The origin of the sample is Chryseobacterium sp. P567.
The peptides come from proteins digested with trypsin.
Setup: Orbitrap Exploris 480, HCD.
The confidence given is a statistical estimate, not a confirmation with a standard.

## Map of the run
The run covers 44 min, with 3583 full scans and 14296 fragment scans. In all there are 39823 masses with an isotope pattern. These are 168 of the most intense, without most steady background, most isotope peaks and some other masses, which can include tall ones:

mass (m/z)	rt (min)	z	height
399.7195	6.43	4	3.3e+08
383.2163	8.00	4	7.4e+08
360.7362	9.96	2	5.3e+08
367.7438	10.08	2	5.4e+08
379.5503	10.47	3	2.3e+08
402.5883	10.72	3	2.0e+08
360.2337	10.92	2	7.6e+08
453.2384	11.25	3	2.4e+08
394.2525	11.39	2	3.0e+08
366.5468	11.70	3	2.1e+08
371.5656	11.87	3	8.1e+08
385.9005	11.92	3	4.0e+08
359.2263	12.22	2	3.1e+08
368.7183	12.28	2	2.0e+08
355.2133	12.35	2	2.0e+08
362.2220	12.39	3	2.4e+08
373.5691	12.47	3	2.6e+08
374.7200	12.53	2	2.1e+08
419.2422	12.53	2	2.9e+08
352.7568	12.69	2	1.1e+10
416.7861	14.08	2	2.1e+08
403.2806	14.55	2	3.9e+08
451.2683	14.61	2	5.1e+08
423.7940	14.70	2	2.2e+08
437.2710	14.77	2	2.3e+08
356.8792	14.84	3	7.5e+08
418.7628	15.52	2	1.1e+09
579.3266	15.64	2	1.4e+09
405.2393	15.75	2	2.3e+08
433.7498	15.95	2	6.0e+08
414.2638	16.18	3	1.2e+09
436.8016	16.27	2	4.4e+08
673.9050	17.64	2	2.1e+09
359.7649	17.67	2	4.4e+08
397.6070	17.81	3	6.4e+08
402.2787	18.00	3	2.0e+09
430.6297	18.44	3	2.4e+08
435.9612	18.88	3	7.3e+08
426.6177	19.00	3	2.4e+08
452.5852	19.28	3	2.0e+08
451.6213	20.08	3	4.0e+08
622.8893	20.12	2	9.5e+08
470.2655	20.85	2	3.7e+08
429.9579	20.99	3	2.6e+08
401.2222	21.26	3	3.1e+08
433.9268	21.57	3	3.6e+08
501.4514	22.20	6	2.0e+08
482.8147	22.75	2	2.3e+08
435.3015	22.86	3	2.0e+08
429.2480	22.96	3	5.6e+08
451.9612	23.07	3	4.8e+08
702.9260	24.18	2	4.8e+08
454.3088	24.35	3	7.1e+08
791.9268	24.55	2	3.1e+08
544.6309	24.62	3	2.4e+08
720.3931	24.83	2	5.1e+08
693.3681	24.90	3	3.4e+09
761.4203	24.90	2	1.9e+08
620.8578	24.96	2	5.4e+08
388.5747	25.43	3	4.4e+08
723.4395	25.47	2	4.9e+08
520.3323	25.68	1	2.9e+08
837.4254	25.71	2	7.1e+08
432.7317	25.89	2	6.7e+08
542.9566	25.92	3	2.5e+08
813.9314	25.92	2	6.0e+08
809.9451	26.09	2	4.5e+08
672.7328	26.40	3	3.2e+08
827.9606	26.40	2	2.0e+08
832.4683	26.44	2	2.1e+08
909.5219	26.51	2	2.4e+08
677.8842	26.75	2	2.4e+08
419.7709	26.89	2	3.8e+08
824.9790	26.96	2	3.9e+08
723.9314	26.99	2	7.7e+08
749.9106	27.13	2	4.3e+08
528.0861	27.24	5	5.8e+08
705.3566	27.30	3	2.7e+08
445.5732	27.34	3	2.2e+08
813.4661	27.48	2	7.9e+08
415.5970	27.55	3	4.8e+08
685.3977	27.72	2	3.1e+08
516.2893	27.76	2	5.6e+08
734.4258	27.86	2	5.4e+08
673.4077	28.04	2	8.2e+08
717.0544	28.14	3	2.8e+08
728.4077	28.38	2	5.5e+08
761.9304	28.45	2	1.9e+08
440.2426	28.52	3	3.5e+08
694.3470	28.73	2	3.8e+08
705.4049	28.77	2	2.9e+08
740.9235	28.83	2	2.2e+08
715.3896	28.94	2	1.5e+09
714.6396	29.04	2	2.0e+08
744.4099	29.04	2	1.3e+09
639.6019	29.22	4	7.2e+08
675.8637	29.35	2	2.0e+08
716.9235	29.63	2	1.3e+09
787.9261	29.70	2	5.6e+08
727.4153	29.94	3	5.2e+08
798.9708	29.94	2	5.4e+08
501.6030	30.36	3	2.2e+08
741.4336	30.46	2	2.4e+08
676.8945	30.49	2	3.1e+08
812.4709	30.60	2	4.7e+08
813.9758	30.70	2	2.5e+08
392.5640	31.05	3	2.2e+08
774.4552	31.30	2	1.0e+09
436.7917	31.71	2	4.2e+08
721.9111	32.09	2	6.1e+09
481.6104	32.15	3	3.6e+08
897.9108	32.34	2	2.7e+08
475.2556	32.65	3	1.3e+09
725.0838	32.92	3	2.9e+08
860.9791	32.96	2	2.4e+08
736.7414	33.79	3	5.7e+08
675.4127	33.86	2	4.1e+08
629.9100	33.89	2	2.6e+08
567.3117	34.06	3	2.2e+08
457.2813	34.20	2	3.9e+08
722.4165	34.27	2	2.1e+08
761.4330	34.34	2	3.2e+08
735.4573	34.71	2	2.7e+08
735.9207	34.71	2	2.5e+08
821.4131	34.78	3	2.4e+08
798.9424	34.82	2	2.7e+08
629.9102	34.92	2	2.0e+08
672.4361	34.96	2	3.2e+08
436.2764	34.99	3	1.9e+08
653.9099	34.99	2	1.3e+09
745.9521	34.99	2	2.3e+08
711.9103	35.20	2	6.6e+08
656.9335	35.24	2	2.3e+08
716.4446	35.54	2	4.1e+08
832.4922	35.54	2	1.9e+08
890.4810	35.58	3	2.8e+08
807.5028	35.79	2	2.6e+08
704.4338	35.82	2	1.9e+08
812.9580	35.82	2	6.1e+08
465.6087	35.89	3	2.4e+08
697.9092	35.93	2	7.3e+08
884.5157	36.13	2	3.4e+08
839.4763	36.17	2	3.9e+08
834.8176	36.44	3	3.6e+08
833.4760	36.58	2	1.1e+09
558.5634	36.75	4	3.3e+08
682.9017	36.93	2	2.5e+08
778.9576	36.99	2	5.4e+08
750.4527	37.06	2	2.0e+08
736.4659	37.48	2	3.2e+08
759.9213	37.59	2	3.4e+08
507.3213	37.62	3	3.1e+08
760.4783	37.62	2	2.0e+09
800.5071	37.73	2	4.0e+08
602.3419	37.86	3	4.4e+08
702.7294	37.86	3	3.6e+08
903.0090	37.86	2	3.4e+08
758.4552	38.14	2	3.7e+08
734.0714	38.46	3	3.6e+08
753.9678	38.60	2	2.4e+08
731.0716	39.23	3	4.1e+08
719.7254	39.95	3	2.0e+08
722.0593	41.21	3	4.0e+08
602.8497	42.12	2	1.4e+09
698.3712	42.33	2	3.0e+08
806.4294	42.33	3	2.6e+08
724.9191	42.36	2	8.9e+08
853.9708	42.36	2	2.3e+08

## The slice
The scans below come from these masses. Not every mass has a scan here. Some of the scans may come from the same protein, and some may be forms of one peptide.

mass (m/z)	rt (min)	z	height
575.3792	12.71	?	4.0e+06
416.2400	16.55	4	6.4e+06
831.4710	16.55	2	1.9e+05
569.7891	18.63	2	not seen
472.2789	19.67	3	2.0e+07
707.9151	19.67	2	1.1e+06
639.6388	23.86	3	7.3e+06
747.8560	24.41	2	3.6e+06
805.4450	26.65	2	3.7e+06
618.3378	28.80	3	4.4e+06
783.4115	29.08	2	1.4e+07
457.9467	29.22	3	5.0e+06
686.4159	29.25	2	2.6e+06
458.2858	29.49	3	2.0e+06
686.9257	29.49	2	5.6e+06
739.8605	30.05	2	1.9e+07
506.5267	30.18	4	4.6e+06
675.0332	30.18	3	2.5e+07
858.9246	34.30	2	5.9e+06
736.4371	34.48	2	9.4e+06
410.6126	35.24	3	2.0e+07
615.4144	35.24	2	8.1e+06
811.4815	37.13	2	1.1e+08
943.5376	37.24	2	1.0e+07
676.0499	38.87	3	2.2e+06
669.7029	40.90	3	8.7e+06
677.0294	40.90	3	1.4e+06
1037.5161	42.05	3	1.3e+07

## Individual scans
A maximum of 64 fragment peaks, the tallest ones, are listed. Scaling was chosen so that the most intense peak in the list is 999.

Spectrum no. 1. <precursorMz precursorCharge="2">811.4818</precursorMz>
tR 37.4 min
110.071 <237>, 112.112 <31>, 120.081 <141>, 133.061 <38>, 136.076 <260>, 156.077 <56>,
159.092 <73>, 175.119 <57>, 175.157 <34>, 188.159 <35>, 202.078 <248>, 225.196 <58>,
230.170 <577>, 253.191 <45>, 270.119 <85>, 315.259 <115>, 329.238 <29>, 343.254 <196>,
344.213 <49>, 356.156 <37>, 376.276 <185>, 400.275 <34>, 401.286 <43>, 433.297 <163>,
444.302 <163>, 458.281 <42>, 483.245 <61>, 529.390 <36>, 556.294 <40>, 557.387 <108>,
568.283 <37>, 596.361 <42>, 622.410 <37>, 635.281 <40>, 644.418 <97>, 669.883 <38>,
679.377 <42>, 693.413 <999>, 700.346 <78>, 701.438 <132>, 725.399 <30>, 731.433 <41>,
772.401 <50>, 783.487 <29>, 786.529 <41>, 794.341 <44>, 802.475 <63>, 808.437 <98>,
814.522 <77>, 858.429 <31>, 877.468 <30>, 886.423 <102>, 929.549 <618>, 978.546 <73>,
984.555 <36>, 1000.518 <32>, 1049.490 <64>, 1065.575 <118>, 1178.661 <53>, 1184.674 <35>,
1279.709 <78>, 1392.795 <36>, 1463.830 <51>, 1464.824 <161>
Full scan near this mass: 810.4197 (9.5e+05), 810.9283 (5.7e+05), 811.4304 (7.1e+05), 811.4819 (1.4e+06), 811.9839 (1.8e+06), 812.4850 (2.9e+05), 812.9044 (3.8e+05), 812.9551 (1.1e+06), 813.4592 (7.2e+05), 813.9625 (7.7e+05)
Peaks accounted for: no assignments
Top candidate: unidentified

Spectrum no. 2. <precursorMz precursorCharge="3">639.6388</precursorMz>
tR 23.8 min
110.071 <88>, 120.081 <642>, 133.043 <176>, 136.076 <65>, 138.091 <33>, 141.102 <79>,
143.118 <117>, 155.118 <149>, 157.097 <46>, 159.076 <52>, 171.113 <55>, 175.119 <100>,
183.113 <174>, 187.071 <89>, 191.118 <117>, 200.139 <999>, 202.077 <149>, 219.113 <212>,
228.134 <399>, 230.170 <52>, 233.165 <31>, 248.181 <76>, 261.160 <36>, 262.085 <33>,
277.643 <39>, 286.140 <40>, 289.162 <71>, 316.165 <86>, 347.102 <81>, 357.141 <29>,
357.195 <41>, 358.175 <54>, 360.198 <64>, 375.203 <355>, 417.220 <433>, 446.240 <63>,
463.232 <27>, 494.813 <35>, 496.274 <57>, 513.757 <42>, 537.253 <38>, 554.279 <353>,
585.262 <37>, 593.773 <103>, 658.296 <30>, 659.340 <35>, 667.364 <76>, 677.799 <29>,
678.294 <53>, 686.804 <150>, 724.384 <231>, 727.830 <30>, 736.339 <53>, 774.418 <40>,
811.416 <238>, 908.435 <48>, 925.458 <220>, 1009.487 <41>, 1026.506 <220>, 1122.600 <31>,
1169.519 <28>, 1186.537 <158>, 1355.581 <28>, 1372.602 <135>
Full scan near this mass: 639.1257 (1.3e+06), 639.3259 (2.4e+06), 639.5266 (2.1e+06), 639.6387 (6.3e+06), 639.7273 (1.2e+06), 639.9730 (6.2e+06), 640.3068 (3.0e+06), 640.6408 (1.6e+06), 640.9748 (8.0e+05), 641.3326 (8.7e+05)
Peaks accounted for: 110.071 (immonium H), 120.081 (immonium F), 133.043 (immonium C(cam)), 143.118 (int(AV-CO)), 157.097 (int(VG)), 159.076 (int(GE-CO)), 171.113 (int(AV)), 175.119 (y1), 187.071 (int(GE)), 191.118 (int(FA-CO)), 200.139 (a2), 219.113 (int(FA)), 228.134 (b2), 233.165 (int(LF-CO)), 261.160 (int(LF)), 262.085 (int(C(cam)T)), 277.643 (y5^2), 286.140 (int(VGE)), 289.162 (y2), 347.102 (int(GEC(cam))), 357.195 (b3-H2O), 358.175 (b3-NH3), 360.198 (y3), 375.203 (b3), 417.220 (y4), 446.240 (b4), 463.232 (y9^2), 513.757 (y10^2), 537.253 (y5-NH3), 554.279 (y5), 585.262 (y11-NH3^2), 593.773 (y11^2), 658.296 (y12^2), 667.364 (y6), 677.799 (y13-H2O^2), 678.294 (y13-NH3^2), 686.804 (y13^2), 724.384 (y7), 727.830 (y14-NH3^2), 736.339 (y14^2), 811.416 (y8), 908.435 (y9-NH3), 925.458 (y9), 1009.487 (y10-NH3), 1026.506 (y10), 1169.519 (y11-NH3), 1186.537 (y11), 1355.581 (y13-NH3), 1372.602 (y13)
Top candidate: NLFAVGEC(cam)TNSGLHGANR
Est. probability: 99%
From: L-aspartate oxidase (nadB, A0A411DR77, Chryseobacterium indologenes)

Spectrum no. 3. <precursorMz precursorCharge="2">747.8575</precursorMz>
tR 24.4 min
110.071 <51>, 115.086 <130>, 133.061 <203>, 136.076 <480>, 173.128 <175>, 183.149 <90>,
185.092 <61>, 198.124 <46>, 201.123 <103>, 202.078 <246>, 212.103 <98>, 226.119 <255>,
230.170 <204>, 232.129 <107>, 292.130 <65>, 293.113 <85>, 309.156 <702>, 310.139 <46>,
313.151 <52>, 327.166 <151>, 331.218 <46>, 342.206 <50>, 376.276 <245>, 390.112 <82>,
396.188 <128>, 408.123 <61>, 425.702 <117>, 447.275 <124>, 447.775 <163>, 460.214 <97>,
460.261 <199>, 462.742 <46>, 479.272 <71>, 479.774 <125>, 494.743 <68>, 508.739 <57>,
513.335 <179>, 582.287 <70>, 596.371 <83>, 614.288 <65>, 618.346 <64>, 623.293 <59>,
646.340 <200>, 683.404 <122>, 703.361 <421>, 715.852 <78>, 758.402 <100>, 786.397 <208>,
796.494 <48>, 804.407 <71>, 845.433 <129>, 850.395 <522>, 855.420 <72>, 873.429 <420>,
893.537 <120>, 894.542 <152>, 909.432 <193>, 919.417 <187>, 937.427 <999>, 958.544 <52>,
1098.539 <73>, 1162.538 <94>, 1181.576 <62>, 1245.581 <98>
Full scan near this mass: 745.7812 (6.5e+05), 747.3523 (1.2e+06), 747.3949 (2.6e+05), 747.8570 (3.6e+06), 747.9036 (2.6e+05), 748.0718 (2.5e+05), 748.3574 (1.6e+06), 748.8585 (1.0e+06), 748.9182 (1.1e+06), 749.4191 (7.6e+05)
Peaks accounted for: 133.061 (y1), 230.170 (whole tag), 232.129 (y2), 309.156 (int(PQT-H2O)), 313.151 (int(SPQ)), 327.166 (int(PQT)), 331.218 (b1), 460.261 (b2), 618.346 (a3), 646.340 (b3), 703.361 (b4), 786.397 (b5-CH4SO), 850.395 (b5), 873.429 (b6-CH4SO), 909.432 (a6), 919.417 (b6-H2O), 937.427 (b6), 1098.539 (b8-CH4SO), 1162.538 (b8), 1245.581 (b9-H2O)
Top candidate: (tmt)-TEWGM(ox)SPQTVN
Est. probability: 99%
From: M13 family peptidase (EU348_16575, A0A411DQS2, Chryseobacterium indologenes)

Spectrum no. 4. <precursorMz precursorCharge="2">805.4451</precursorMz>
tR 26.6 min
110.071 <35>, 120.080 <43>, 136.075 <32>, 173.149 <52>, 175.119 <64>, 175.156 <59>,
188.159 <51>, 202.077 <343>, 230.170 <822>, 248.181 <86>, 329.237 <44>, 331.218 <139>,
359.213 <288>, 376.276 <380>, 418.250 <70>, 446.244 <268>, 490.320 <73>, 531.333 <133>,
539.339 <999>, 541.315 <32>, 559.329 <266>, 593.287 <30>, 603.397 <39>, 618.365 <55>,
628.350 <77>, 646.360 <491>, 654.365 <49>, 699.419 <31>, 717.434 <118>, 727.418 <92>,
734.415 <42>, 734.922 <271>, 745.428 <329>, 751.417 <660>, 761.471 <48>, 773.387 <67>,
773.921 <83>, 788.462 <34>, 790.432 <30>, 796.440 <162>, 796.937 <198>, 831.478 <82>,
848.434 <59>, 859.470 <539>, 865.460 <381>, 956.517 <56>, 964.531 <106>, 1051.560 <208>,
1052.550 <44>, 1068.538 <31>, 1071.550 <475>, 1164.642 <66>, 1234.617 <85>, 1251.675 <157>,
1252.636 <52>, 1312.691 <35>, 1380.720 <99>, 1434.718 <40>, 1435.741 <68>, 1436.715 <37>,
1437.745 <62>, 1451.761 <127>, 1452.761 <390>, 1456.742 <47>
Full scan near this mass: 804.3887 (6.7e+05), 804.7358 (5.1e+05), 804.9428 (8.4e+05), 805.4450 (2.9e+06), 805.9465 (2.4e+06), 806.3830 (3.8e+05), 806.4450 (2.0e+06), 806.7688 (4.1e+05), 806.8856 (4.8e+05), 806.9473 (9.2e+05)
Peaks accounted for: 136.075 (immonium Y), 230.170 (whole tag), 331.218 (a1), 359.213 (b1), 376.276 (y1), 418.250 (a2), 446.244 (b2), 531.333 (a3), 539.339 (y2), 541.315 (b3-H2O), 559.329 (b3), 618.365 (a4), 628.350 (b4-H2O), 646.360 (b4), 654.365 (y3), 717.434 (a5), 727.418 (b5-H2O), 745.428 (b5), 751.417 (y4), 796.440 (precursor-H2O^2), 796.937 (precursor-NH3^2), 831.478 (a6), 848.434 (y5-NH3), 859.470 (b6), 865.460 (y5), 956.517 (b7), 964.531 (y6), 1051.560 (y7), 1071.550 (b8), 1164.642 (y8), 1234.617 (b9), 1251.675 (y9)
Top candidate: (tmt)-ESLSVNPDYK(tmt)
Est. probability: 99%
From: Biopolymer transporter ExbD (EU348_01920, A0A411DHY3, Chryseobacterium indologenes)

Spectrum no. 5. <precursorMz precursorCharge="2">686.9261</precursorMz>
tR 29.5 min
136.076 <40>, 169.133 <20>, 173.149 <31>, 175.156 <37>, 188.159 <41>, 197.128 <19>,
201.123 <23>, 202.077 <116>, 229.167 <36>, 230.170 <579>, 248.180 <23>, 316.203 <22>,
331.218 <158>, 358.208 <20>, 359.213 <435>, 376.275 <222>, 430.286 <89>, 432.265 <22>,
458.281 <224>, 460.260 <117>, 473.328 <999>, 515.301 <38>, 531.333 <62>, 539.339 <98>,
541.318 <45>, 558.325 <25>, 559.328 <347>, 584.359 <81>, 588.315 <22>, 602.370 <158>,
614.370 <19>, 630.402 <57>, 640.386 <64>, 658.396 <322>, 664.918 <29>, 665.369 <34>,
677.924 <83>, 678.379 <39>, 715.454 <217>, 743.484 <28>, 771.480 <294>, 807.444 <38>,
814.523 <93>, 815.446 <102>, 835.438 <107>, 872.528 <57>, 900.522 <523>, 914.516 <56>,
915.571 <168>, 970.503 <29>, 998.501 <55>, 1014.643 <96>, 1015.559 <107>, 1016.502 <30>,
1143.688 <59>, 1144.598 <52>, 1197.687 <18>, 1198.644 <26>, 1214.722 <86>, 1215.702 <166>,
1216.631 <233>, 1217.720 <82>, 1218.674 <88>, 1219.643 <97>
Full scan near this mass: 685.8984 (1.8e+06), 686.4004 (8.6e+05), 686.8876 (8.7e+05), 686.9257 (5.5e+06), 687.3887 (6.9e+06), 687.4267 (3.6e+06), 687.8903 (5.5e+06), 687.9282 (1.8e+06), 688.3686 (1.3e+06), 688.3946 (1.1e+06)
Peaks accounted for: 201.123 (int(VT)), 230.170 (whole tag), 331.218 (a1), 359.213 (b1), 376.275 (y1), 430.286 (a2), 458.281 (b2), 473.328 (y2), 531.333 (a3), 541.318 (b3-H2O), 559.328 (b3), 584.359 (y3-H2O), 602.370 (y3), 630.402 (a4), 640.386 (b4-H2O), 658.396 (b4), 677.924 (precursor-H2O^2), 715.454 (y4), 743.484 (a5), 771.480 (b5), 814.523 (y5), 872.528 (a6), 900.522 (b6), 915.571 (y6), 1014.643 (y7)
Top candidate: (tmt)-EVTVLEPK(tmt)
Est. probability: 99%
From: WYL domain-containing protein (EU348_18040, A0A411DRH4, Chryseobacterium indologenes)

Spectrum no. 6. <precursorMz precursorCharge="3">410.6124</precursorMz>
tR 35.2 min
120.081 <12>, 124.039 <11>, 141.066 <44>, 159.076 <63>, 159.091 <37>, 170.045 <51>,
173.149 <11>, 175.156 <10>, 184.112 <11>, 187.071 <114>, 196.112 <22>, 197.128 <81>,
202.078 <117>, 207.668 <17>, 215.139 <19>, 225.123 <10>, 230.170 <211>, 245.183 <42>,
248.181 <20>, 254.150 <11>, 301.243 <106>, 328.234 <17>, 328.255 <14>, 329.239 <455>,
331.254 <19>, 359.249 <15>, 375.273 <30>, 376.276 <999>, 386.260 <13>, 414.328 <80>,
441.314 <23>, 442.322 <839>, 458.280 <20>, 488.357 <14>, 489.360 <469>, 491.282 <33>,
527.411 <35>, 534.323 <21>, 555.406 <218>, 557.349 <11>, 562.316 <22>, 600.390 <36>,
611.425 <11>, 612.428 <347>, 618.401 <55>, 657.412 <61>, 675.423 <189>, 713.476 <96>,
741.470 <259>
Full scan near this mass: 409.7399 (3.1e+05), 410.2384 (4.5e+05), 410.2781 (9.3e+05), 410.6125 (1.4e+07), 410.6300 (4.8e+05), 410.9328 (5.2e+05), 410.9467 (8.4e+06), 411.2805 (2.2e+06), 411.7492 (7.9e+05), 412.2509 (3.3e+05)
Peaks accounted for: 159.076 (int(GE-CO)), 187.071 (int(GE)), 230.170 (whole tag), 245.183 (y2^2), 301.243 (a1), 329.239 (b1), 359.249 (y1-NH3), 376.276 (y1), 414.328 (a2), 442.322 (b2), 489.360 (y2), 527.411 (a3), 555.406 (b3), 600.390 (y3-H2O), 612.428 (b4), 618.401 (y3), 657.412 (y4-H2O), 675.423 (y4), 713.476 (a5), 741.470 (b5)
Top candidate: (tmt)-VIIGELK(tmt)
Est. probability: 98%
From: M13 family peptidase (EU348_16575, A0A411DQS2, Chryseobacterium indologenes)

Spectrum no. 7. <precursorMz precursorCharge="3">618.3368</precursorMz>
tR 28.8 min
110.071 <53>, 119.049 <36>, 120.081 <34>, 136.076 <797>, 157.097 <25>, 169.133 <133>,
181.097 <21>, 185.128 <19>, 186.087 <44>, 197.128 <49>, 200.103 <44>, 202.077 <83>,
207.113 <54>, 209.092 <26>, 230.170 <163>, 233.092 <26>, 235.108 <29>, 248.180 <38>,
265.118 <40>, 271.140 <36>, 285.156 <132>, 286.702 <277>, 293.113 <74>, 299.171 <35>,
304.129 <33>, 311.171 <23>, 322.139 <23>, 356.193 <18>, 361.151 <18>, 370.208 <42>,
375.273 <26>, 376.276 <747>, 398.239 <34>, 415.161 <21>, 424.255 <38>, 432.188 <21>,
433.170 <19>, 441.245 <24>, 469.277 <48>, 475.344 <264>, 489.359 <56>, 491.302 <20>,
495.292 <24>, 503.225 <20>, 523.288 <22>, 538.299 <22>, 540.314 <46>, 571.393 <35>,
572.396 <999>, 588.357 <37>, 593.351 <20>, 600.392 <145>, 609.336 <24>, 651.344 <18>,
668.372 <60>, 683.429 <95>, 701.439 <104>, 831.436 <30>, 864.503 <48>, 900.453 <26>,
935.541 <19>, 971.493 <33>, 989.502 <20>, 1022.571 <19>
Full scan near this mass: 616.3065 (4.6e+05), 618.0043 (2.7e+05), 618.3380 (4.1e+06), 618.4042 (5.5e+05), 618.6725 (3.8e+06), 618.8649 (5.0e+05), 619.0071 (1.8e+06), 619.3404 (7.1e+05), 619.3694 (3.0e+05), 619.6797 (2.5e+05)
Peaks accounted for: 136.076 (immonium Y), 157.097 (b2), 169.133 (int(PV-CO)), 185.128 (int(LA)), 186.087 (int(GQ)), 197.128 (int(PV)), 200.103 (int(AQ)), 207.113 (int(AY-CO)), 230.170 (whole tag), 235.108 (int(AY)), 265.118 (int(YE-CO)), 271.140 (int(AAQ)), 285.156 (b3), 286.702 (y3^2), 293.113 (int(YE)), 299.171 (int(GQL)), 304.129 (int(YSA-H2O)), 322.139 (int(YSA)), 370.208 (int(GQLA)), 376.276 (y1), 398.239 (b4), 469.277 (b5), 475.344 (y2), 523.288 (b6-NH3), 540.314 (b6), 572.396 (y3), 651.344 (b7-NH3), 668.372 (b7), 683.429 (y4-H2O), 701.439 (y4), 831.436 (b8), 864.503 (y5), 900.453 (b9-H2O), 935.541 (y6), 971.493 (b10-H2O), 989.502 (b10), 1022.571 (y7)
Top candidate: VGQLAAQYSAYEPVK(tmt)
Est. probability: 99%
From: M13 family peptidase (EU348_16575, A0A411DQS2, Chryseobacterium indologenes)

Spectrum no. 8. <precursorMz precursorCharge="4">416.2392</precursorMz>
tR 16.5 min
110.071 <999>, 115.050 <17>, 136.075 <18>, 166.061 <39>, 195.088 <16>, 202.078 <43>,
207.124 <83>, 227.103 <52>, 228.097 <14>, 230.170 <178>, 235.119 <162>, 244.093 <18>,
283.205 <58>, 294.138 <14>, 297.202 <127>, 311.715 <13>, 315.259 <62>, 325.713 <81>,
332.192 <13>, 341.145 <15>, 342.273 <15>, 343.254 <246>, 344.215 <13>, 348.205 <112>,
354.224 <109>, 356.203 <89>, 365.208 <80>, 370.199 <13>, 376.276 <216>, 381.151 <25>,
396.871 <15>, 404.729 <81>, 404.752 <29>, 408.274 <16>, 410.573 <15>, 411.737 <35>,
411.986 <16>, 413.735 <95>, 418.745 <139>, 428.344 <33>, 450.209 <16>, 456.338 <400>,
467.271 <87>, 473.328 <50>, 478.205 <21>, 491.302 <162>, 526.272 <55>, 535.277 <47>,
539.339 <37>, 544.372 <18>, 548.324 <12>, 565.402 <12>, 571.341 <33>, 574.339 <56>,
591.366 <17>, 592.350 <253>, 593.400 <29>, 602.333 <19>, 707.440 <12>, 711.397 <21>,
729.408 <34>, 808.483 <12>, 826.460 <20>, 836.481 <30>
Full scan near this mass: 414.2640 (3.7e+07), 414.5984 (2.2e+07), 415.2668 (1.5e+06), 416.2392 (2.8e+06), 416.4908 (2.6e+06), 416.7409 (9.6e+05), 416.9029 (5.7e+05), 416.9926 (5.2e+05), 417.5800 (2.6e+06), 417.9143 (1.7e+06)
Peaks accounted for: 110.071 (immonium H), 115.050 (int(GG)), 195.088 (int(HG)), 207.124 (int(PH-CO)), 227.103 (int(EP)), 230.170 (whole tag), 235.119 (int(PH)), 244.093 (int(GGE)), 297.202 (b3^2), 315.259 (a1), 325.713 (b4^2), 341.145 (int(GGEP)), 343.254 (b1), 354.224 (b5^2), 356.203 (y4-H2O^2), 365.208 (y4^2), 376.276 (y1), 381.151 (int(HGGE)), 404.729 (y5-H2O^2), 411.737 (precursor-H2O^4), 411.986 (precursor-NH3^4), 413.735 (y5^2), 418.745 (b6^2), 428.344 (a2), 456.338 (b2), 467.271 (b7^2), 491.302 (y2), 526.272 (y8-H2O^2), 535.277 (y8^2), 565.402 (a3), 574.339 (y3-H2O), 592.350 (y3), 593.400 (b3), 707.440 (b5), 711.397 (y4-H2O), 729.408 (y4), 808.483 (a6), 826.460 (y5), 836.481 (b6)
Top candidate: (tmt)-ILHGGEPHTDK(tmt)
Est. probability: 99%
From: Phytanoyl-CoA dioxygenase (EU348_21645, A0A411DTK6, Chryseobacterium indologenes)

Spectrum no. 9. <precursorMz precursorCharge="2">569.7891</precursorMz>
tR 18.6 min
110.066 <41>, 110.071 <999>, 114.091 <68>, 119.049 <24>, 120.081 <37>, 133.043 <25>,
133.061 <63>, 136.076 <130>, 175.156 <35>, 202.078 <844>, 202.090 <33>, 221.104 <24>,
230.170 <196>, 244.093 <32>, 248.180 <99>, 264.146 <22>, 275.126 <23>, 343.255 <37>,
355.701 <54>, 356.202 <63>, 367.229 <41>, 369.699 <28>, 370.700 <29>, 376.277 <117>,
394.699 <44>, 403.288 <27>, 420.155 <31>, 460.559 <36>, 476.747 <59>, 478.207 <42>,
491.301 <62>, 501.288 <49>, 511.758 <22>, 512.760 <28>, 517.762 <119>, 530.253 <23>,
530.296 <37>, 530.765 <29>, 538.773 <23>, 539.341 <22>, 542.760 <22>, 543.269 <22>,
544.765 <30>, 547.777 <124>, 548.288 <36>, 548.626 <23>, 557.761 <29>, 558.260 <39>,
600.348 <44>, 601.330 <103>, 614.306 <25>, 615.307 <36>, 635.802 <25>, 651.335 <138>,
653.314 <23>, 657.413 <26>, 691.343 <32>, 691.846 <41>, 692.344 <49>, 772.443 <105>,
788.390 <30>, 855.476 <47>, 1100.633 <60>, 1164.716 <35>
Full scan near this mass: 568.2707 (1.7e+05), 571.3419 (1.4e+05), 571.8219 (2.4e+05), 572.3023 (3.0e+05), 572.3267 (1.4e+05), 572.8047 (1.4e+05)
Peaks accounted for: no assignments
Top candidate: unidentified

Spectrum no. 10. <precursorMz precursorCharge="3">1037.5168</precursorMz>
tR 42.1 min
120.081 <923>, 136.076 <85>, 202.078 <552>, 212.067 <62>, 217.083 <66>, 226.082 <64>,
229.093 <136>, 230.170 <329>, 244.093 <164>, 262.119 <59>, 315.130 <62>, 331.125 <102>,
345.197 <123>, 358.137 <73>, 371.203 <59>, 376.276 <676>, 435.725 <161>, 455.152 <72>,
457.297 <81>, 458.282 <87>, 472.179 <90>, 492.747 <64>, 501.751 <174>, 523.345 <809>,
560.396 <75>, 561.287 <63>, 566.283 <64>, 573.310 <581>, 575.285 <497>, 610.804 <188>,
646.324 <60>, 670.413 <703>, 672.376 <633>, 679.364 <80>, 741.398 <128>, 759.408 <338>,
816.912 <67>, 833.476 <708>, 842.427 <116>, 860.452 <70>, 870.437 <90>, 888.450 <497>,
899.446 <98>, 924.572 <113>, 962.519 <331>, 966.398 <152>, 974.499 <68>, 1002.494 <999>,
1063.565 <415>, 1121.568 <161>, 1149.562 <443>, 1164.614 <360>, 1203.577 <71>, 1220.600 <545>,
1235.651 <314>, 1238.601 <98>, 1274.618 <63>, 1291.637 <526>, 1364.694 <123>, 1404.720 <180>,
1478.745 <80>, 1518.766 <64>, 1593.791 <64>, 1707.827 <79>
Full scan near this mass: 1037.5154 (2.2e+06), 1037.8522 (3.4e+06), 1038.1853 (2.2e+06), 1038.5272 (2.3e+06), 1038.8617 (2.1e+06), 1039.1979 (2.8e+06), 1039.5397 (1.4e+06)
Peaks accounted for: 120.081 (immonium F), 136.076 (immonium Y), 217.083 (int(SE)), 226.082 (int(EN-H2O)), 229.093 (int(NN)), 230.170 (whole tag), 244.093 (int(EN)), 262.119 (int(NF)), 315.130 (int(NEA)), 331.125 (int(SEN)), 345.197 (b1), 358.137 (int(NNE)), 376.276 (y1), 458.282 (b2), 472.179 (int(NNNE)), 523.345 (y2), 573.310 (b3), 670.413 (y3), 672.376 (b4), 741.398 (b5-H2O), 759.408 (b5), 833.476 (y4), 860.452 (a6), 870.437 (b6-H2O), 888.450 (b6), 962.519 (y5), 974.499 (a7), 1002.494 (b7), 1063.565 (y6), 1121.568 (a8), 1149.562 (b8), 1164.614 (y7), 1203.577 (b9-NH3), 1220.600 (b9), 1235.651 (y8), 1274.618 (b10-NH3), 1291.637 (b10), 1364.694 (y9), 1404.720 (b11), 1478.745 (y10), 1518.766 (b12)
Top candidate: (tmt)-DIDVSENFAALNNNEATTEYFFK(tmt)
Est. probability: 99%
From: Gliding motility protein GldM (EU348_15010, A0A411DQ30, Chryseobacterium indologenes)

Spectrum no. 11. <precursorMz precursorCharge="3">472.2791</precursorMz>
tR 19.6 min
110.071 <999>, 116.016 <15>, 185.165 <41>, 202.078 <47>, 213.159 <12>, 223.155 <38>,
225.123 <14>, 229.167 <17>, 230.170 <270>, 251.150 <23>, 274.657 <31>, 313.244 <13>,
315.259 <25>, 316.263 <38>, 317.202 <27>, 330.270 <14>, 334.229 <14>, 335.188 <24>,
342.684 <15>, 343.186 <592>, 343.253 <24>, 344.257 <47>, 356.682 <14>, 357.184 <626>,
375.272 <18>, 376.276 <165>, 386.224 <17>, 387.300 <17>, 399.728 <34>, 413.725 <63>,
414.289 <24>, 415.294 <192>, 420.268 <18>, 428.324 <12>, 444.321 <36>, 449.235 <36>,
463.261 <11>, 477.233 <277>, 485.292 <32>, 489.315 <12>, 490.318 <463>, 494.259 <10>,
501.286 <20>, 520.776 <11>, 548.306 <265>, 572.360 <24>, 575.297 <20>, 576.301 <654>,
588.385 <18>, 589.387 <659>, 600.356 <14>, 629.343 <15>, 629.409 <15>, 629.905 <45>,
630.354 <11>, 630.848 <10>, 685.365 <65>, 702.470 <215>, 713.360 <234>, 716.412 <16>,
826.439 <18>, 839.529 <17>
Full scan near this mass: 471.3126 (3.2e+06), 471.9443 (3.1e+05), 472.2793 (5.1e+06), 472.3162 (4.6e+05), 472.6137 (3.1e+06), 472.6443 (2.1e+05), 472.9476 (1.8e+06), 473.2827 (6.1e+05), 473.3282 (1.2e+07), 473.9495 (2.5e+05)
Peaks accounted for: 110.071 (immonium H), 185.165 (int(IV-CO)), 213.159 (int(IV)), 223.155 (int(HI-CO)), 230.170 (whole tag), 251.150 (int(HI)), 317.202 (b1), 357.184 (b4^2), 376.276 (y1), 413.725 (b5^2), 420.268 (y5^2), 449.235 (a2), 463.261 (b6^2), 477.233 (b2), 490.318 (y2), 548.306 (a3), 572.360 (y3-NH3), 576.301 (b3), 589.387 (y3), 685.365 (a4), 702.470 (y4), 713.360 (b4), 826.439 (b5), 839.529 (y5)
Top candidate: (tmt)-SC(cam)VHIVNK(tmt)
Est. probability: 99%
From: Radical SAM protein (EU348_19090, A0A411DS49, Chryseobacterium indologenes)

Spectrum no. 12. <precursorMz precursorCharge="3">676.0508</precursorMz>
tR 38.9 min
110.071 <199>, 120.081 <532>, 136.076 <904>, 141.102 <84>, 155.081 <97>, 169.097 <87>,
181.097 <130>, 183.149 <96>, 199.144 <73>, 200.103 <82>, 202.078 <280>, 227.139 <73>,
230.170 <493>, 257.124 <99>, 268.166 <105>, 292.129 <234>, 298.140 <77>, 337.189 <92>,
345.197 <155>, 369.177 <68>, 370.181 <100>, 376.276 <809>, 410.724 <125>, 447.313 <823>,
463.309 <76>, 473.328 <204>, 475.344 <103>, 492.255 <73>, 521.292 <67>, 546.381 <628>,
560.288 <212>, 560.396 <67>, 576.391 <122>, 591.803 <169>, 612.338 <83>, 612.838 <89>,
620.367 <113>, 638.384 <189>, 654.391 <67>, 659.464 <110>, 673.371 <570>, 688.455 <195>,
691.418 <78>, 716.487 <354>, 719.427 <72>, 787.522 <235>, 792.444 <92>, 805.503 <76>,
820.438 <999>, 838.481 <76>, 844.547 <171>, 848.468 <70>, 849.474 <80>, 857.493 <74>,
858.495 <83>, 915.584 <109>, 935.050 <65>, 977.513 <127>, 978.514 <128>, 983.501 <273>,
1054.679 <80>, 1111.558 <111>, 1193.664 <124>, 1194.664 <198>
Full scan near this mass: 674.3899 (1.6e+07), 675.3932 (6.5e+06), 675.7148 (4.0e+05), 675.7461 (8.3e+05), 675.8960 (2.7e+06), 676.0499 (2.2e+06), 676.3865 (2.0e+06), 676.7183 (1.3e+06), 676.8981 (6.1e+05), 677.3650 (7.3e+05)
Peaks accounted for: 120.081 (immonium F), 136.076 (immonium Y), 200.103 (int(QA)), 230.170 (whole tag), 257.124 (int(QAG)), 292.129 (int(YQ)), 345.197 (b1), 376.276 (y1), 447.313 (y2), 546.381 (y3), 560.288 (b3), 659.464 (y4), 673.371 (b4), 716.487 (y5), 787.522 (y6), 792.444 (a5), 820.438 (b5), 844.547 (y7), 915.584 (y8), 983.501 (b6), 1111.558 (b7)
Top candidate: (tmt)-N(deam)NTLFYQAGAGLVAK(tmt)
Est. probability: 95%
From: Anthranilate synthase component 1 (EU348_09005, A0A411DLS6, Chryseobacterium indologenes)

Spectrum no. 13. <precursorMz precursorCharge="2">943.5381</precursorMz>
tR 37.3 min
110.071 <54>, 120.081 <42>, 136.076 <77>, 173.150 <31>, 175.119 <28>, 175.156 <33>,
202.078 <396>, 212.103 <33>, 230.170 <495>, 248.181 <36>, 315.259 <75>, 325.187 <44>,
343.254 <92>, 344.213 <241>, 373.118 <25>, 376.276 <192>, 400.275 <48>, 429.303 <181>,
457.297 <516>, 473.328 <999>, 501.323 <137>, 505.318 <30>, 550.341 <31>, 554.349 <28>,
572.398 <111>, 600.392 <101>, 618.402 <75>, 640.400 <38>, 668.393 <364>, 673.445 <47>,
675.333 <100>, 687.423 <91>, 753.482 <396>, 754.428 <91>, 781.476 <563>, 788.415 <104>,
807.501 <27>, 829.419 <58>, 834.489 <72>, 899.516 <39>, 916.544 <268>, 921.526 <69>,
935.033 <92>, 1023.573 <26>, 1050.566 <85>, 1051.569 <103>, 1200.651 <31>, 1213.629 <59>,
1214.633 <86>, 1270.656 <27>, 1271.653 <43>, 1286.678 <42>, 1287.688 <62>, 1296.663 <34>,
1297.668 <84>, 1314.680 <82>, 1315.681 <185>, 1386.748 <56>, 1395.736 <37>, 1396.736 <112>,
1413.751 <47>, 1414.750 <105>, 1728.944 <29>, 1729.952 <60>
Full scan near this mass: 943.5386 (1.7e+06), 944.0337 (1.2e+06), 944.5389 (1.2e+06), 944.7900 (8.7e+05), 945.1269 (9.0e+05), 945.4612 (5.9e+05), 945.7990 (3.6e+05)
Peaks accounted for: 120.081 (immonium F), 136.076 (immonium Y), 230.170 (whole tag), 315.259 (a1), 343.254 (b1), 376.276 (y1), 400.275 (b2), 473.328 (y2), 501.323 (b3), 572.398 (y3), 600.392 (b4), 673.445 (y4), 687.423 (b5), 834.489 (b6), 921.526 (b7), 935.033 (precursor-NH3^2), 1050.566 (b8), 1051.569 (b8 M+1), 1213.629 (b9), 1214.633 (b9 M+1), 1286.678 (y9), 1287.688 (y9 M+1), 1296.663 (b10-H2O), 1314.680 (b10), 1395.736 (b11-H2O), 1413.751 (b11)
Top candidate: (tmt)-LGTVSFSEYTVPK(tmt)
Est. probability: 99%
From: Lipoprotein (EU348_04335, A0A411DJB2, Chryseobacterium indologenes)

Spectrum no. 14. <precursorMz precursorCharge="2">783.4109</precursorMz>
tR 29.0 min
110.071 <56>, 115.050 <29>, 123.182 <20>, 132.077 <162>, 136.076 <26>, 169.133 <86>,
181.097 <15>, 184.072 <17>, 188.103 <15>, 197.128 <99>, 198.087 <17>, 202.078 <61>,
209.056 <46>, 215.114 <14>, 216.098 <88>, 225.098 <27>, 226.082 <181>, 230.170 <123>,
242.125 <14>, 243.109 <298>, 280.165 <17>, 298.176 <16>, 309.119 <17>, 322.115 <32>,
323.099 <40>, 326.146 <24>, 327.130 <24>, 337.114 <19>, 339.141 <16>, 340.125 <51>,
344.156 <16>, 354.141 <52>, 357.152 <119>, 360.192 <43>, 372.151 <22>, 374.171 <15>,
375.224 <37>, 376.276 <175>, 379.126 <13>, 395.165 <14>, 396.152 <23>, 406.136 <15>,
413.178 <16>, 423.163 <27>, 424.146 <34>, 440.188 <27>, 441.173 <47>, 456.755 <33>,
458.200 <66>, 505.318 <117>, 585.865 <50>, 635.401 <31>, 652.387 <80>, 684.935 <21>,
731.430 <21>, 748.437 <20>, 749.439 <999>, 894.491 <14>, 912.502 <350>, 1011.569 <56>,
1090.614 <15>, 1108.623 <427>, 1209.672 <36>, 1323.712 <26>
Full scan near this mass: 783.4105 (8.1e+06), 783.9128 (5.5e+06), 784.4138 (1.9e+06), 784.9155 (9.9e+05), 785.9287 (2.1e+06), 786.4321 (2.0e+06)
Peaks accounted for: 136.076 (immonium Y), 169.133 (int(PV-CO)), 188.103 (int(NT-CO)), 197.128 (int(PV)), 198.087 (int(NT-H2O)), 215.114 (a2), 216.098 (int(NT)), 225.098 (b2-H2O), 226.082 (b2-NH3), 230.170 (whole tag), 243.109 (b2), 280.165 (int(TPV-H2O)), 298.176 (int(TPV)), 326.146 (int(QNT-H2O)), 339.141 (b3-H2O), 340.125 (b3-NH3), 344.156 (int(QNT)), 357.152 (b3), 360.192 (int(PVY)), 374.171 (int(PFE)), 376.276 (y1), 440.188 (b4-H2O), 441.173 (b4-NH3), 456.755 (y5^2), 458.200 (b4), 505.318 (y2), 652.387 (y3), 731.430 (y4-H2O), 749.439 (y4), 894.491 (y5-H2O), 912.502 (y5), 1011.569 (y6), 1090.614 (y7-H2O), 1108.623 (y7), 1209.672 (y8), 1323.712 (y9)
Top candidate: NQNTPVYPFEK(tmt)
Est. probability: 99%
From: Anthranilate synthase component 1 (EU348_09005, A0A411DLS6, Chryseobacterium indologenes)

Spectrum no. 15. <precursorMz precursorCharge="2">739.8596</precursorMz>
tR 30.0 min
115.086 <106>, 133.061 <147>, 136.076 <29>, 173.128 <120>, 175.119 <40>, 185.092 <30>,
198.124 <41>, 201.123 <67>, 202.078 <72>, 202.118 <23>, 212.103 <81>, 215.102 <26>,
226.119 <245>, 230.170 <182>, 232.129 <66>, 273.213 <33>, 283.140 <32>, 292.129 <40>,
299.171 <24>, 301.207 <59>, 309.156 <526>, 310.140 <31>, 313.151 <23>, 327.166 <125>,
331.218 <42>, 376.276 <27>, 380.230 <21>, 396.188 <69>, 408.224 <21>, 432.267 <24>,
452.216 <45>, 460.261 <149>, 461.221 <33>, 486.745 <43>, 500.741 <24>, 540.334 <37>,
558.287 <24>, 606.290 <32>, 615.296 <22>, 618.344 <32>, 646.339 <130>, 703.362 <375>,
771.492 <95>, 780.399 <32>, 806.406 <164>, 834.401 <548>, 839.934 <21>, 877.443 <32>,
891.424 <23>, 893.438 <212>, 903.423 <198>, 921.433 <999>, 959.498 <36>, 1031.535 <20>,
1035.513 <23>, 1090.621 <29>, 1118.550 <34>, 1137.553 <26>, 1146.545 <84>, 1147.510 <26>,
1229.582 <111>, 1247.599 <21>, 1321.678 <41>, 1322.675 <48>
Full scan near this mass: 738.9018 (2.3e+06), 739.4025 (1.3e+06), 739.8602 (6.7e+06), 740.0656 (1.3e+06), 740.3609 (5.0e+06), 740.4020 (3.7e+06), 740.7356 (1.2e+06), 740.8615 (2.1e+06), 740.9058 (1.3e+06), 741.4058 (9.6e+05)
Against scan 3, the neutral mass is about 16.00 Da lighter. The peaks in common include that scan's b1, b2, b3, b4, y1 and y2. Moved by the same mass: scan 3's b5 to 834.401, b6 to 921.433, b8 to 1146.545.
Peaks accounted for: 133.061 (y1), 173.128 (int(TV-CO)), 185.092 (int(SP)), 198.124 (int(PQ-CO)), 201.123 (int(TV)), 215.102 (y2-NH3), 226.119 (int(PQ)), 230.170 (whole tag), 232.129 (y2), 309.156 (int(PQT-H2O)), 313.151 (int(SPQ)), 327.166 (int(PQT)), 331.218 (b1), 432.267 (a2), 460.261 (b2), 558.287 (y5), 618.344 (a3), 646.339 (b3), 703.362 (b4), 806.406 (a5), 834.401 (b5), 893.438 (a6), 903.423 (b6-H2O), 921.433 (b6), 1118.550 (a8), 1146.545 (b8), 1229.582 (b9-H2O), 1247.599 (b9)
Top candidate: (tmt)-TEWGMSPQTVN
Est. probability: 99%
From: M13 family peptidase (EU348_16575, A0A411DQS2, Chryseobacterium indologenes)

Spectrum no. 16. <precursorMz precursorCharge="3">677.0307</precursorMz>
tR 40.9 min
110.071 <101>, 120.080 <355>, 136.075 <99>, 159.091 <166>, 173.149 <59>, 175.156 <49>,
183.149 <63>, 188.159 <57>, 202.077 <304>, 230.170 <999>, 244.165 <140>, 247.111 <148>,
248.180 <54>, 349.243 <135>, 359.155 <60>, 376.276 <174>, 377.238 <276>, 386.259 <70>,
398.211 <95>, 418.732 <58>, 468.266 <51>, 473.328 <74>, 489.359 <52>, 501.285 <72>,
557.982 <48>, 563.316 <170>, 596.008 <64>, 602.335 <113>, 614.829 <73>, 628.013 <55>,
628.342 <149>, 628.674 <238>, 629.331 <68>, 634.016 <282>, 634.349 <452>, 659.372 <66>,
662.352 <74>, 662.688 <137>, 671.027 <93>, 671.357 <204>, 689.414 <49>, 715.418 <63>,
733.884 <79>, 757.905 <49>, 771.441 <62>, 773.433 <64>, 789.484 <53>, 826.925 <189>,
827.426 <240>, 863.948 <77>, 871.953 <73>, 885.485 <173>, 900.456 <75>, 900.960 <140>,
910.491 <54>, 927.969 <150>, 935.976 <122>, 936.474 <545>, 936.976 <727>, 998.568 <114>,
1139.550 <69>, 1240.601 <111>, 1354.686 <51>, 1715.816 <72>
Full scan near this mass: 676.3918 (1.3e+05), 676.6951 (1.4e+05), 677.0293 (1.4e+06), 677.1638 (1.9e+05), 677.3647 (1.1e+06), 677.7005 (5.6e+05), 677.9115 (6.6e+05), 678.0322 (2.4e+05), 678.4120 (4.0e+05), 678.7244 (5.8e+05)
Peaks accounted for: no assignments
Top candidate: none found

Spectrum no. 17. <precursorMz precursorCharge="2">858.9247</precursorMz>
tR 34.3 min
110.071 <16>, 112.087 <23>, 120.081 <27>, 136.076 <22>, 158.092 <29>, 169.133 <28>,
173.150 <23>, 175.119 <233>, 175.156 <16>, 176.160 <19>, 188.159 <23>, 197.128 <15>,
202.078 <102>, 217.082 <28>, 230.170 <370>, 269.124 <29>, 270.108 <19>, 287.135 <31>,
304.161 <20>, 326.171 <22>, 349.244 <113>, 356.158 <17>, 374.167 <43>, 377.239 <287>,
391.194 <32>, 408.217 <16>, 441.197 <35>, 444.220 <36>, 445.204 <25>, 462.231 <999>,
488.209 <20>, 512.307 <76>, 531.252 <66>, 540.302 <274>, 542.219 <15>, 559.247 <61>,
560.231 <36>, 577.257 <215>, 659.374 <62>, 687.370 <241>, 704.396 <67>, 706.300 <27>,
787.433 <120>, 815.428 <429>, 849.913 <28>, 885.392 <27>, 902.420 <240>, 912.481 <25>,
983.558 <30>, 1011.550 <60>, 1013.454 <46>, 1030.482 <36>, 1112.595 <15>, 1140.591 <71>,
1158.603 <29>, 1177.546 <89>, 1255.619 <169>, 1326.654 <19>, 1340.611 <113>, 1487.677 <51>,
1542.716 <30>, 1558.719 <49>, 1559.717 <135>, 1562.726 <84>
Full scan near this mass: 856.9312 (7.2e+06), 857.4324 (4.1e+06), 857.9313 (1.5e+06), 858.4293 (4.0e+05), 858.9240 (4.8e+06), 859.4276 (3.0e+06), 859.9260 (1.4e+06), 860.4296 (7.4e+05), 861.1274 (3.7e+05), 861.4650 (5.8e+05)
Peaks accounted for: 112.087 (immonium R-NH3), 120.081 (immonium F), 136.076 (immonium Y), 158.092 (y1-NH3), 169.133 (int(PV-CO)), 175.119 (y1), 197.128 (int(PV)), 217.082 (int(SE)), 230.170 (whole tag), 287.135 (y2-NH3), 304.161 (y2), 326.171 (int(PVE)), 349.244 (a1), 374.167 (y3-NH3), 377.239 (b1), 391.194 (y3), 441.197 (int(PVEN(deam))), 444.220 (y4-H2O), 445.204 (y4-NH3), 462.231 (y4), 512.307 (a2), 540.302 (b2), 559.247 (y5-H2O), 560.231 (y5-NH3), 577.257 (y5), 659.374 (a3), 687.370 (b3), 706.300 (y6), 787.433 (a4), 815.428 (b4), 849.913 (precursor-H2O^2), 885.392 (y8-NH3), 902.420 (y8), 912.481 (b5), 983.558 (a6), 1011.550 (b6), 1013.454 (y9-NH3), 1030.482 (y9), 1112.595 (a7), 1140.591 (b7), 1177.546 (y10), 1255.619 (b8), 1326.654 (b9), 1340.611 (y11)
Top candidate: (tmt)-FYFQPVEN(deam)ASER
Est. probability: 99%
From: Biopolymer transporter ExbD (EU348_01920, A0A411DHY3, Chryseobacterium indologenes)

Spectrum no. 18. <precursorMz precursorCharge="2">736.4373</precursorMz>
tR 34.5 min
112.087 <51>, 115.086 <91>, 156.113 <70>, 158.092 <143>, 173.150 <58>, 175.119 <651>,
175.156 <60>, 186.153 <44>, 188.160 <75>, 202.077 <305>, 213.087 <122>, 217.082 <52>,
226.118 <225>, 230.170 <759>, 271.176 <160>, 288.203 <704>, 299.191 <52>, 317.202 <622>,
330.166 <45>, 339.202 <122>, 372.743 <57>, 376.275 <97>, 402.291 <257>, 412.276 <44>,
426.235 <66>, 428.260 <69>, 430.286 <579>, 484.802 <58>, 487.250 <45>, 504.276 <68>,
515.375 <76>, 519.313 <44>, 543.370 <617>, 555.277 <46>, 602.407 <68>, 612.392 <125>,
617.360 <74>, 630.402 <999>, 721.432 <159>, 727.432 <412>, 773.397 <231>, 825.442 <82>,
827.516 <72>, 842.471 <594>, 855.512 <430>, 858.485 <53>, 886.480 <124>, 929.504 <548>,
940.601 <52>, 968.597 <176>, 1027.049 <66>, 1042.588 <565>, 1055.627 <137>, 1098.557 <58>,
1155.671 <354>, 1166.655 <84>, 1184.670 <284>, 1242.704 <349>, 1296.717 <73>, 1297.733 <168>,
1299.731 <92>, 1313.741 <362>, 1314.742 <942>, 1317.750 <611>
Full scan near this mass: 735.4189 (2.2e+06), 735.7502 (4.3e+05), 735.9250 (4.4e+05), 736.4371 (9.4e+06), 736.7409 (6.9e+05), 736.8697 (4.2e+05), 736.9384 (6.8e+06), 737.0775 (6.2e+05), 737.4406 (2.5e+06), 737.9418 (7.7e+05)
Peaks accounted for: 112.087 (immonium R-NH3), 158.092 (y1-NH3), 175.119 (y1), 217.082 (int(SE)), 226.118 (int(PQ)), 230.170 (whole tag), 271.176 (y2-NH3), 288.203 (y2), 317.202 (b1), 330.166 (int(LSE)), 339.202 (int(PQL)), 402.291 (a2), 412.276 (b2-H2O), 426.235 (int(LSPQ)), 430.286 (b2), 487.250 (y4-NH3), 504.276 (y4), 515.375 (a3), 543.370 (b3), 555.277 (int(PQLSE)), 602.407 (a4), 612.392 (b4-H2O), 617.360 (y5), 630.402 (b4), 727.432 (precursor-H2O^2), 825.442 (y7-NH3), 827.516 (a6), 842.471 (y7), 855.512 (b6), 929.504 (y8), 940.601 (a7), 968.597 (b7), 1042.588 (y9), 1055.627 (b8), 1155.671 (y10), 1166.655 (b9-H2O), 1184.670 (b9)
Top candidate: (tmt)-SILSPQLSELR
Est. probability: 99%
From: L-aspartate oxidase (nadB, A0A411DR77, Chryseobacterium indologenes)

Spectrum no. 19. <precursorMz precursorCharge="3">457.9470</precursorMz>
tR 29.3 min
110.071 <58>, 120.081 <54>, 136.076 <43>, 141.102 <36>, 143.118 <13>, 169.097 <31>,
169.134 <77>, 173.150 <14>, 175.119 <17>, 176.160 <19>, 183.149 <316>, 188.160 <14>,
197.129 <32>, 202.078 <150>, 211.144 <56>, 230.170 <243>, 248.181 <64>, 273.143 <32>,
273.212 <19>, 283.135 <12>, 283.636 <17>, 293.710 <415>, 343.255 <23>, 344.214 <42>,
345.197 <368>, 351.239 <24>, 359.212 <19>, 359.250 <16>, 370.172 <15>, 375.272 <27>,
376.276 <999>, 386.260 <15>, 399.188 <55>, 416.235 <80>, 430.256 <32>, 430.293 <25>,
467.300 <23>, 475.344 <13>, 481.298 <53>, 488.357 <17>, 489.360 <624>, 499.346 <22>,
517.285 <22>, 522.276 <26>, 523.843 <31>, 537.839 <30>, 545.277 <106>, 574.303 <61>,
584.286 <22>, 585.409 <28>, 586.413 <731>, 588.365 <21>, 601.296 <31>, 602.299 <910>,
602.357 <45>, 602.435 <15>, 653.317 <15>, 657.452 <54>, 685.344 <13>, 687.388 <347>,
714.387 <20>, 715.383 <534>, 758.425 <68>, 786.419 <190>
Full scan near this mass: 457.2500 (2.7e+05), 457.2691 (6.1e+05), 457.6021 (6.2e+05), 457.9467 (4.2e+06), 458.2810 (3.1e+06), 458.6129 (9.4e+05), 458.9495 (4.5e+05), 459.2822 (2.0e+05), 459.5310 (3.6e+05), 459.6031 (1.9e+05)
Peaks accounted for: 141.102 (int(AP-CO)), 169.097 (int(AP)), 183.149 (int(PI-CO)), 211.144 (int(PI)), 230.170 (whole tag), 293.710 (y3^2), 345.197 (b1), 359.250 (y1-NH3), 376.276 (y1), 416.235 (b2), 489.360 (y2), 517.285 (a3), 545.277 (b3), 574.303 (a4), 584.286 (b4-H2O), 586.413 (y3), 602.299 (b4), 657.452 (y4), 687.388 (a5), 715.383 (b5), 758.425 (a6), 786.419 (b6)
Top candidate: (tmt)-N(deam)AEGLAPIK(tmt)
Est. probability: 99%
From: M13 family peptidase (EU348_16575, A0A411DQS2, Chryseobacterium indologenes)

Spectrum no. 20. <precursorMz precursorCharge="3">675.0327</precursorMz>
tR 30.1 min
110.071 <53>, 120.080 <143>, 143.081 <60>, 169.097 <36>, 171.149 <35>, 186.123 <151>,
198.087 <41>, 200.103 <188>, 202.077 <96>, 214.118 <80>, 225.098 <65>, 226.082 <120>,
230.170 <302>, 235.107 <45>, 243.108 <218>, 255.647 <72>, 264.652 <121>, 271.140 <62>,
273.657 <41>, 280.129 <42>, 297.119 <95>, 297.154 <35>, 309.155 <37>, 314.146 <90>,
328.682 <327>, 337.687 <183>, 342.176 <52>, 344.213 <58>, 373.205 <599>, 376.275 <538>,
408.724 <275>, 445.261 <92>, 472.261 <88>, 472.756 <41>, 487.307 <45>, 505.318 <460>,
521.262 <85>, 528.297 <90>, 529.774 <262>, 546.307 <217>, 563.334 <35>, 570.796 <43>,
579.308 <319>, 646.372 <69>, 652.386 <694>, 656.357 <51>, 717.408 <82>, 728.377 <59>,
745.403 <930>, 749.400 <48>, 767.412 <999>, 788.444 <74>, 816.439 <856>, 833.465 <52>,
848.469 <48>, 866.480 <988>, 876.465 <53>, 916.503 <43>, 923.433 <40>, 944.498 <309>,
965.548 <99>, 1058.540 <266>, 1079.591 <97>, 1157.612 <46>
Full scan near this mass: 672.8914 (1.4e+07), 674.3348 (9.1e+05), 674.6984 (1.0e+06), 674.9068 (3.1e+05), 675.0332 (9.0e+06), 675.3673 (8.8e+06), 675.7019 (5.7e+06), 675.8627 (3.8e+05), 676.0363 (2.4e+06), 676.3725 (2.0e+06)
Peaks accounted for: 120.080 (immonium F), 143.081 (int(AA)), 186.123 (int(NV-CO)), 200.103 (int(QA)), 214.118 (int(NV)), 230.170 (whole tag), 243.108 (int(QN)), 271.140 (int(QAA)), 314.146 (int(AQN)), 342.176 (int(QNV)), 344.213 (b1), 376.275 (y1), 445.261 (b2), 487.307 (y2-H2O), 505.318 (y2), 528.297 (b3-H2O), 546.307 (b3), 652.386 (y3), 656.357 (b4-H2O), 717.408 (a5), 728.377 (b5-NH3), 745.403 (b5), 749.400 (y4-H2O), 767.412 (y4), 788.444 (a6), 816.439 (b6), 848.469 (y5-H2O), 866.480 (y5), 916.503 (a7), 944.498 (b7), 965.548 (y6), 1058.540 (b8), 1079.591 (y7), 1157.612 (b9)
Top candidate: (tmt)-NTTQAAQNVVDFEK(tmt)
Est. probability: 99%
From: M13 family peptidase (EU348_16575, A0A411DQS2, Chryseobacterium indologenes)

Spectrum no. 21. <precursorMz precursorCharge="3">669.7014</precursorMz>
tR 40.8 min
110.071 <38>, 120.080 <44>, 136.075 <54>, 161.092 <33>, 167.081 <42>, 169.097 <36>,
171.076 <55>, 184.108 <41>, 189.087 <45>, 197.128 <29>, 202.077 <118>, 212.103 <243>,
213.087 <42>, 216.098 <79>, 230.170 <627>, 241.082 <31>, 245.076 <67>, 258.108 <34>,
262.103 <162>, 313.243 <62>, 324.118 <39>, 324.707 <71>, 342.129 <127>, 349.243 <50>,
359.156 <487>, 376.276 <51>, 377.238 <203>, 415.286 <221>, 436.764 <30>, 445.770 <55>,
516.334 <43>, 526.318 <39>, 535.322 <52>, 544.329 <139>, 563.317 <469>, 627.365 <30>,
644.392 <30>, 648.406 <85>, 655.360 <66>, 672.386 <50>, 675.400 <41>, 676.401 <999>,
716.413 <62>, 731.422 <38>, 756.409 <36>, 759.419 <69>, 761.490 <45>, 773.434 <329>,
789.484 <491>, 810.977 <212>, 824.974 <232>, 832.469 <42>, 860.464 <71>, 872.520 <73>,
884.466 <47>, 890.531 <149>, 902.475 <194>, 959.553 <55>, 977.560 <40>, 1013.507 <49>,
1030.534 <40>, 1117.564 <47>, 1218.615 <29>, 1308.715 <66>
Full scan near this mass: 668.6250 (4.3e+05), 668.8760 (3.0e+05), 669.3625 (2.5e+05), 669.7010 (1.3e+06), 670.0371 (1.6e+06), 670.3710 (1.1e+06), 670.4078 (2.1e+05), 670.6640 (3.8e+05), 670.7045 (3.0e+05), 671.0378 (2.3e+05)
Peaks accounted for: 120.080 (immonium F), 161.092 (int(TS-CO)), 171.076 (int(TS-H2O)), 184.108 (int(PN-CO)), 189.087 (int(TS)), 212.103 (int(PN)), 216.098 (int(SQ)), 230.170 (whole tag), 245.076 (y2-NH3), 258.108 (int(QE)), 262.103 (y2), 342.129 (y3-NH3), 349.243 (a1), 359.156 (y3), 377.238 (b1), 415.286 (int(GK(tmt))), 526.318 (int(EGK(tmt)-H2O)), 535.322 (a2), 544.329 (int(EGK(tmt))), 563.317 (b2), 648.406 (a3), 672.386 (int(QEGK(tmt))), 676.401 (b3), 716.413 (y4), 756.409 (y5-NH3), 761.490 (a4), 773.434 (y5), 789.484 (b4), 824.974 (b10^2), 872.520 (b5-H2O), 884.466 (y6-H2O), 890.531 (b5), 902.475 (y6), 959.553 (b6-H2O), 977.560 (b6), 1013.507 (y7-NH3), 1030.534 (y7), 1117.564 (y8), 1218.615 (y9)
Top candidate: (tmt)-FWLITSQEGK(tmt)PNE
Est. probability: 99%
From: Biopolymer transporter ExbD (EU348_01920, A0A411DHY3, Chryseobacterium indologenes)

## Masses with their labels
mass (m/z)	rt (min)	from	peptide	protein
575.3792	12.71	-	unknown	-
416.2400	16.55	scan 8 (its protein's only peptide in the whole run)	(tmt)-ILHGGEPHTDK(tmt)	Phytanoyl-CoA dioxygenase (A0A411DTK6) (rests on one peptide)
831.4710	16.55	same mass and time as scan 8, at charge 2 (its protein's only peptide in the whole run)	(tmt)-ILHGGEPHTDK(tmt)	Phytanoyl-CoA dioxygenase (A0A411DTK6) (rests on one peptide)
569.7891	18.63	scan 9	unknown	-
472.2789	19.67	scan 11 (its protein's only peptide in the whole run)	(tmt)-SC(cam)VHIVNK(tmt)	Radical SAM protein (A0A411DS49) (rests on one peptide)
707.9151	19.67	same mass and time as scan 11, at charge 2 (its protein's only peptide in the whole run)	(tmt)-SC(cam)VHIVNK(tmt)	Radical SAM protein (A0A411DS49) (rests on one peptide)
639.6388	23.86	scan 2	NLFAVGEC(cam)TNSGLHGANR	nadB
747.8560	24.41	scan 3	(tmt)-TEWGM(ox)SPQTVN	M13 family peptidase (A0A411DQS2)
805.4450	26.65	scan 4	(tmt)-ESLSVNPDYK(tmt)	Biopolymer transporter ExbD (A0A411DHY3)
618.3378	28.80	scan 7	VGQLAAQYSAYEPVK(tmt)	M13 family peptidase (A0A411DQS2)
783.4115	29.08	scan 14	NQNTPVYPFEK(tmt)	Anthranilate synthase component 1 (A0A411DLS6)
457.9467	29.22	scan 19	(tmt)-N(deam)AEGLAPIK(tmt)	M13 family peptidase (A0A411DQS2)
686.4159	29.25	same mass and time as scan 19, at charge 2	(tmt)-N(deam)AEGLAPIK(tmt)	M13 family peptidase (A0A411DQS2)
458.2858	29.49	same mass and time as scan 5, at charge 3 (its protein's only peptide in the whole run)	(tmt)-EVTVLEPK(tmt)	WYL domain-containing protein (A0A411DRH4) (rests on one peptide)
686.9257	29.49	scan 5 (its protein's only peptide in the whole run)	(tmt)-EVTVLEPK(tmt)	WYL domain-containing protein (A0A411DRH4) (rests on one peptide)
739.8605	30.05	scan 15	(tmt)-TEWGMSPQTVN	M13 family peptidase (A0A411DQS2)
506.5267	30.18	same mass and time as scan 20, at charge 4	(tmt)-NTTQAAQNVVDFEK(tmt)	M13 family peptidase (A0A411DQS2)
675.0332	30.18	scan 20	(tmt)-NTTQAAQNVVDFEK(tmt)	M13 family peptidase (A0A411DQS2)
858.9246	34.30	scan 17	(tmt)-FYFQPVEN(deam)ASER	Biopolymer transporter ExbD (A0A411DHY3)
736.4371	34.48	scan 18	(tmt)-SILSPQLSELR	nadB
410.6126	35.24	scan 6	(tmt)-VIIGELK(tmt)	M13 family peptidase (A0A411DQS2)
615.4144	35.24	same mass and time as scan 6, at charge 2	(tmt)-VIIGELK(tmt)	M13 family peptidase (A0A411DQS2)
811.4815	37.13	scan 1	unknown	-
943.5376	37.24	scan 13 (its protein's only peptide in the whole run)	(tmt)-LGTVSFSEYTVPK(tmt)	Lipoprotein (A0A411DJB2) (rests on one peptide)
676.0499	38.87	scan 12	(tmt)-N(deam)NTLFYQAGAGLVAK(tmt)	Anthranilate synthase component 1 (A0A411DLS6)
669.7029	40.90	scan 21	(tmt)-FWLITSQEGK(tmt)PNE	Biopolymer transporter ExbD (A0A411DHY3)
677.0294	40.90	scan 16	unknown	-
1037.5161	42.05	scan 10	(tmt)-DIDVSENFAALNNNEATTEYFFK(tmt)	Gliding motility protein GldM (A0A411DQ30)

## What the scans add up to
- Scans 2 and 18: 2 peptides of L-aspartate oxidase (nadB, A0A411DR77, Chryseobacterium indologenes). These scans cover residues 368-385 and 484-494 of its 523 residues.
- Scans 3, 6, 7, 15, 19 and 20: 5 peptides of M13 family peptidase (EU348_16575, A0A411DQS2, Chryseobacterium indologenes). These scans cover residues 136-144, 234-247, 297-303, 483-493 and 569-583 of its 698 residues.
- Scans 4, 17 and 21: 3 peptides of Biopolymer transporter ExbD (EU348_01920, A0A411DHY3, Chryseobacterium indologenes). These scans cover residues 70-81, 152-161 and 190-202 of its 202 residues.
- Scans 12 and 14: 2 peptides of Anthranilate synthase component 1 (EU348_09005, A0A411DLS6, Chryseobacterium indologenes). These scans cover residues 186-196 and 430-444 of its 474 residues.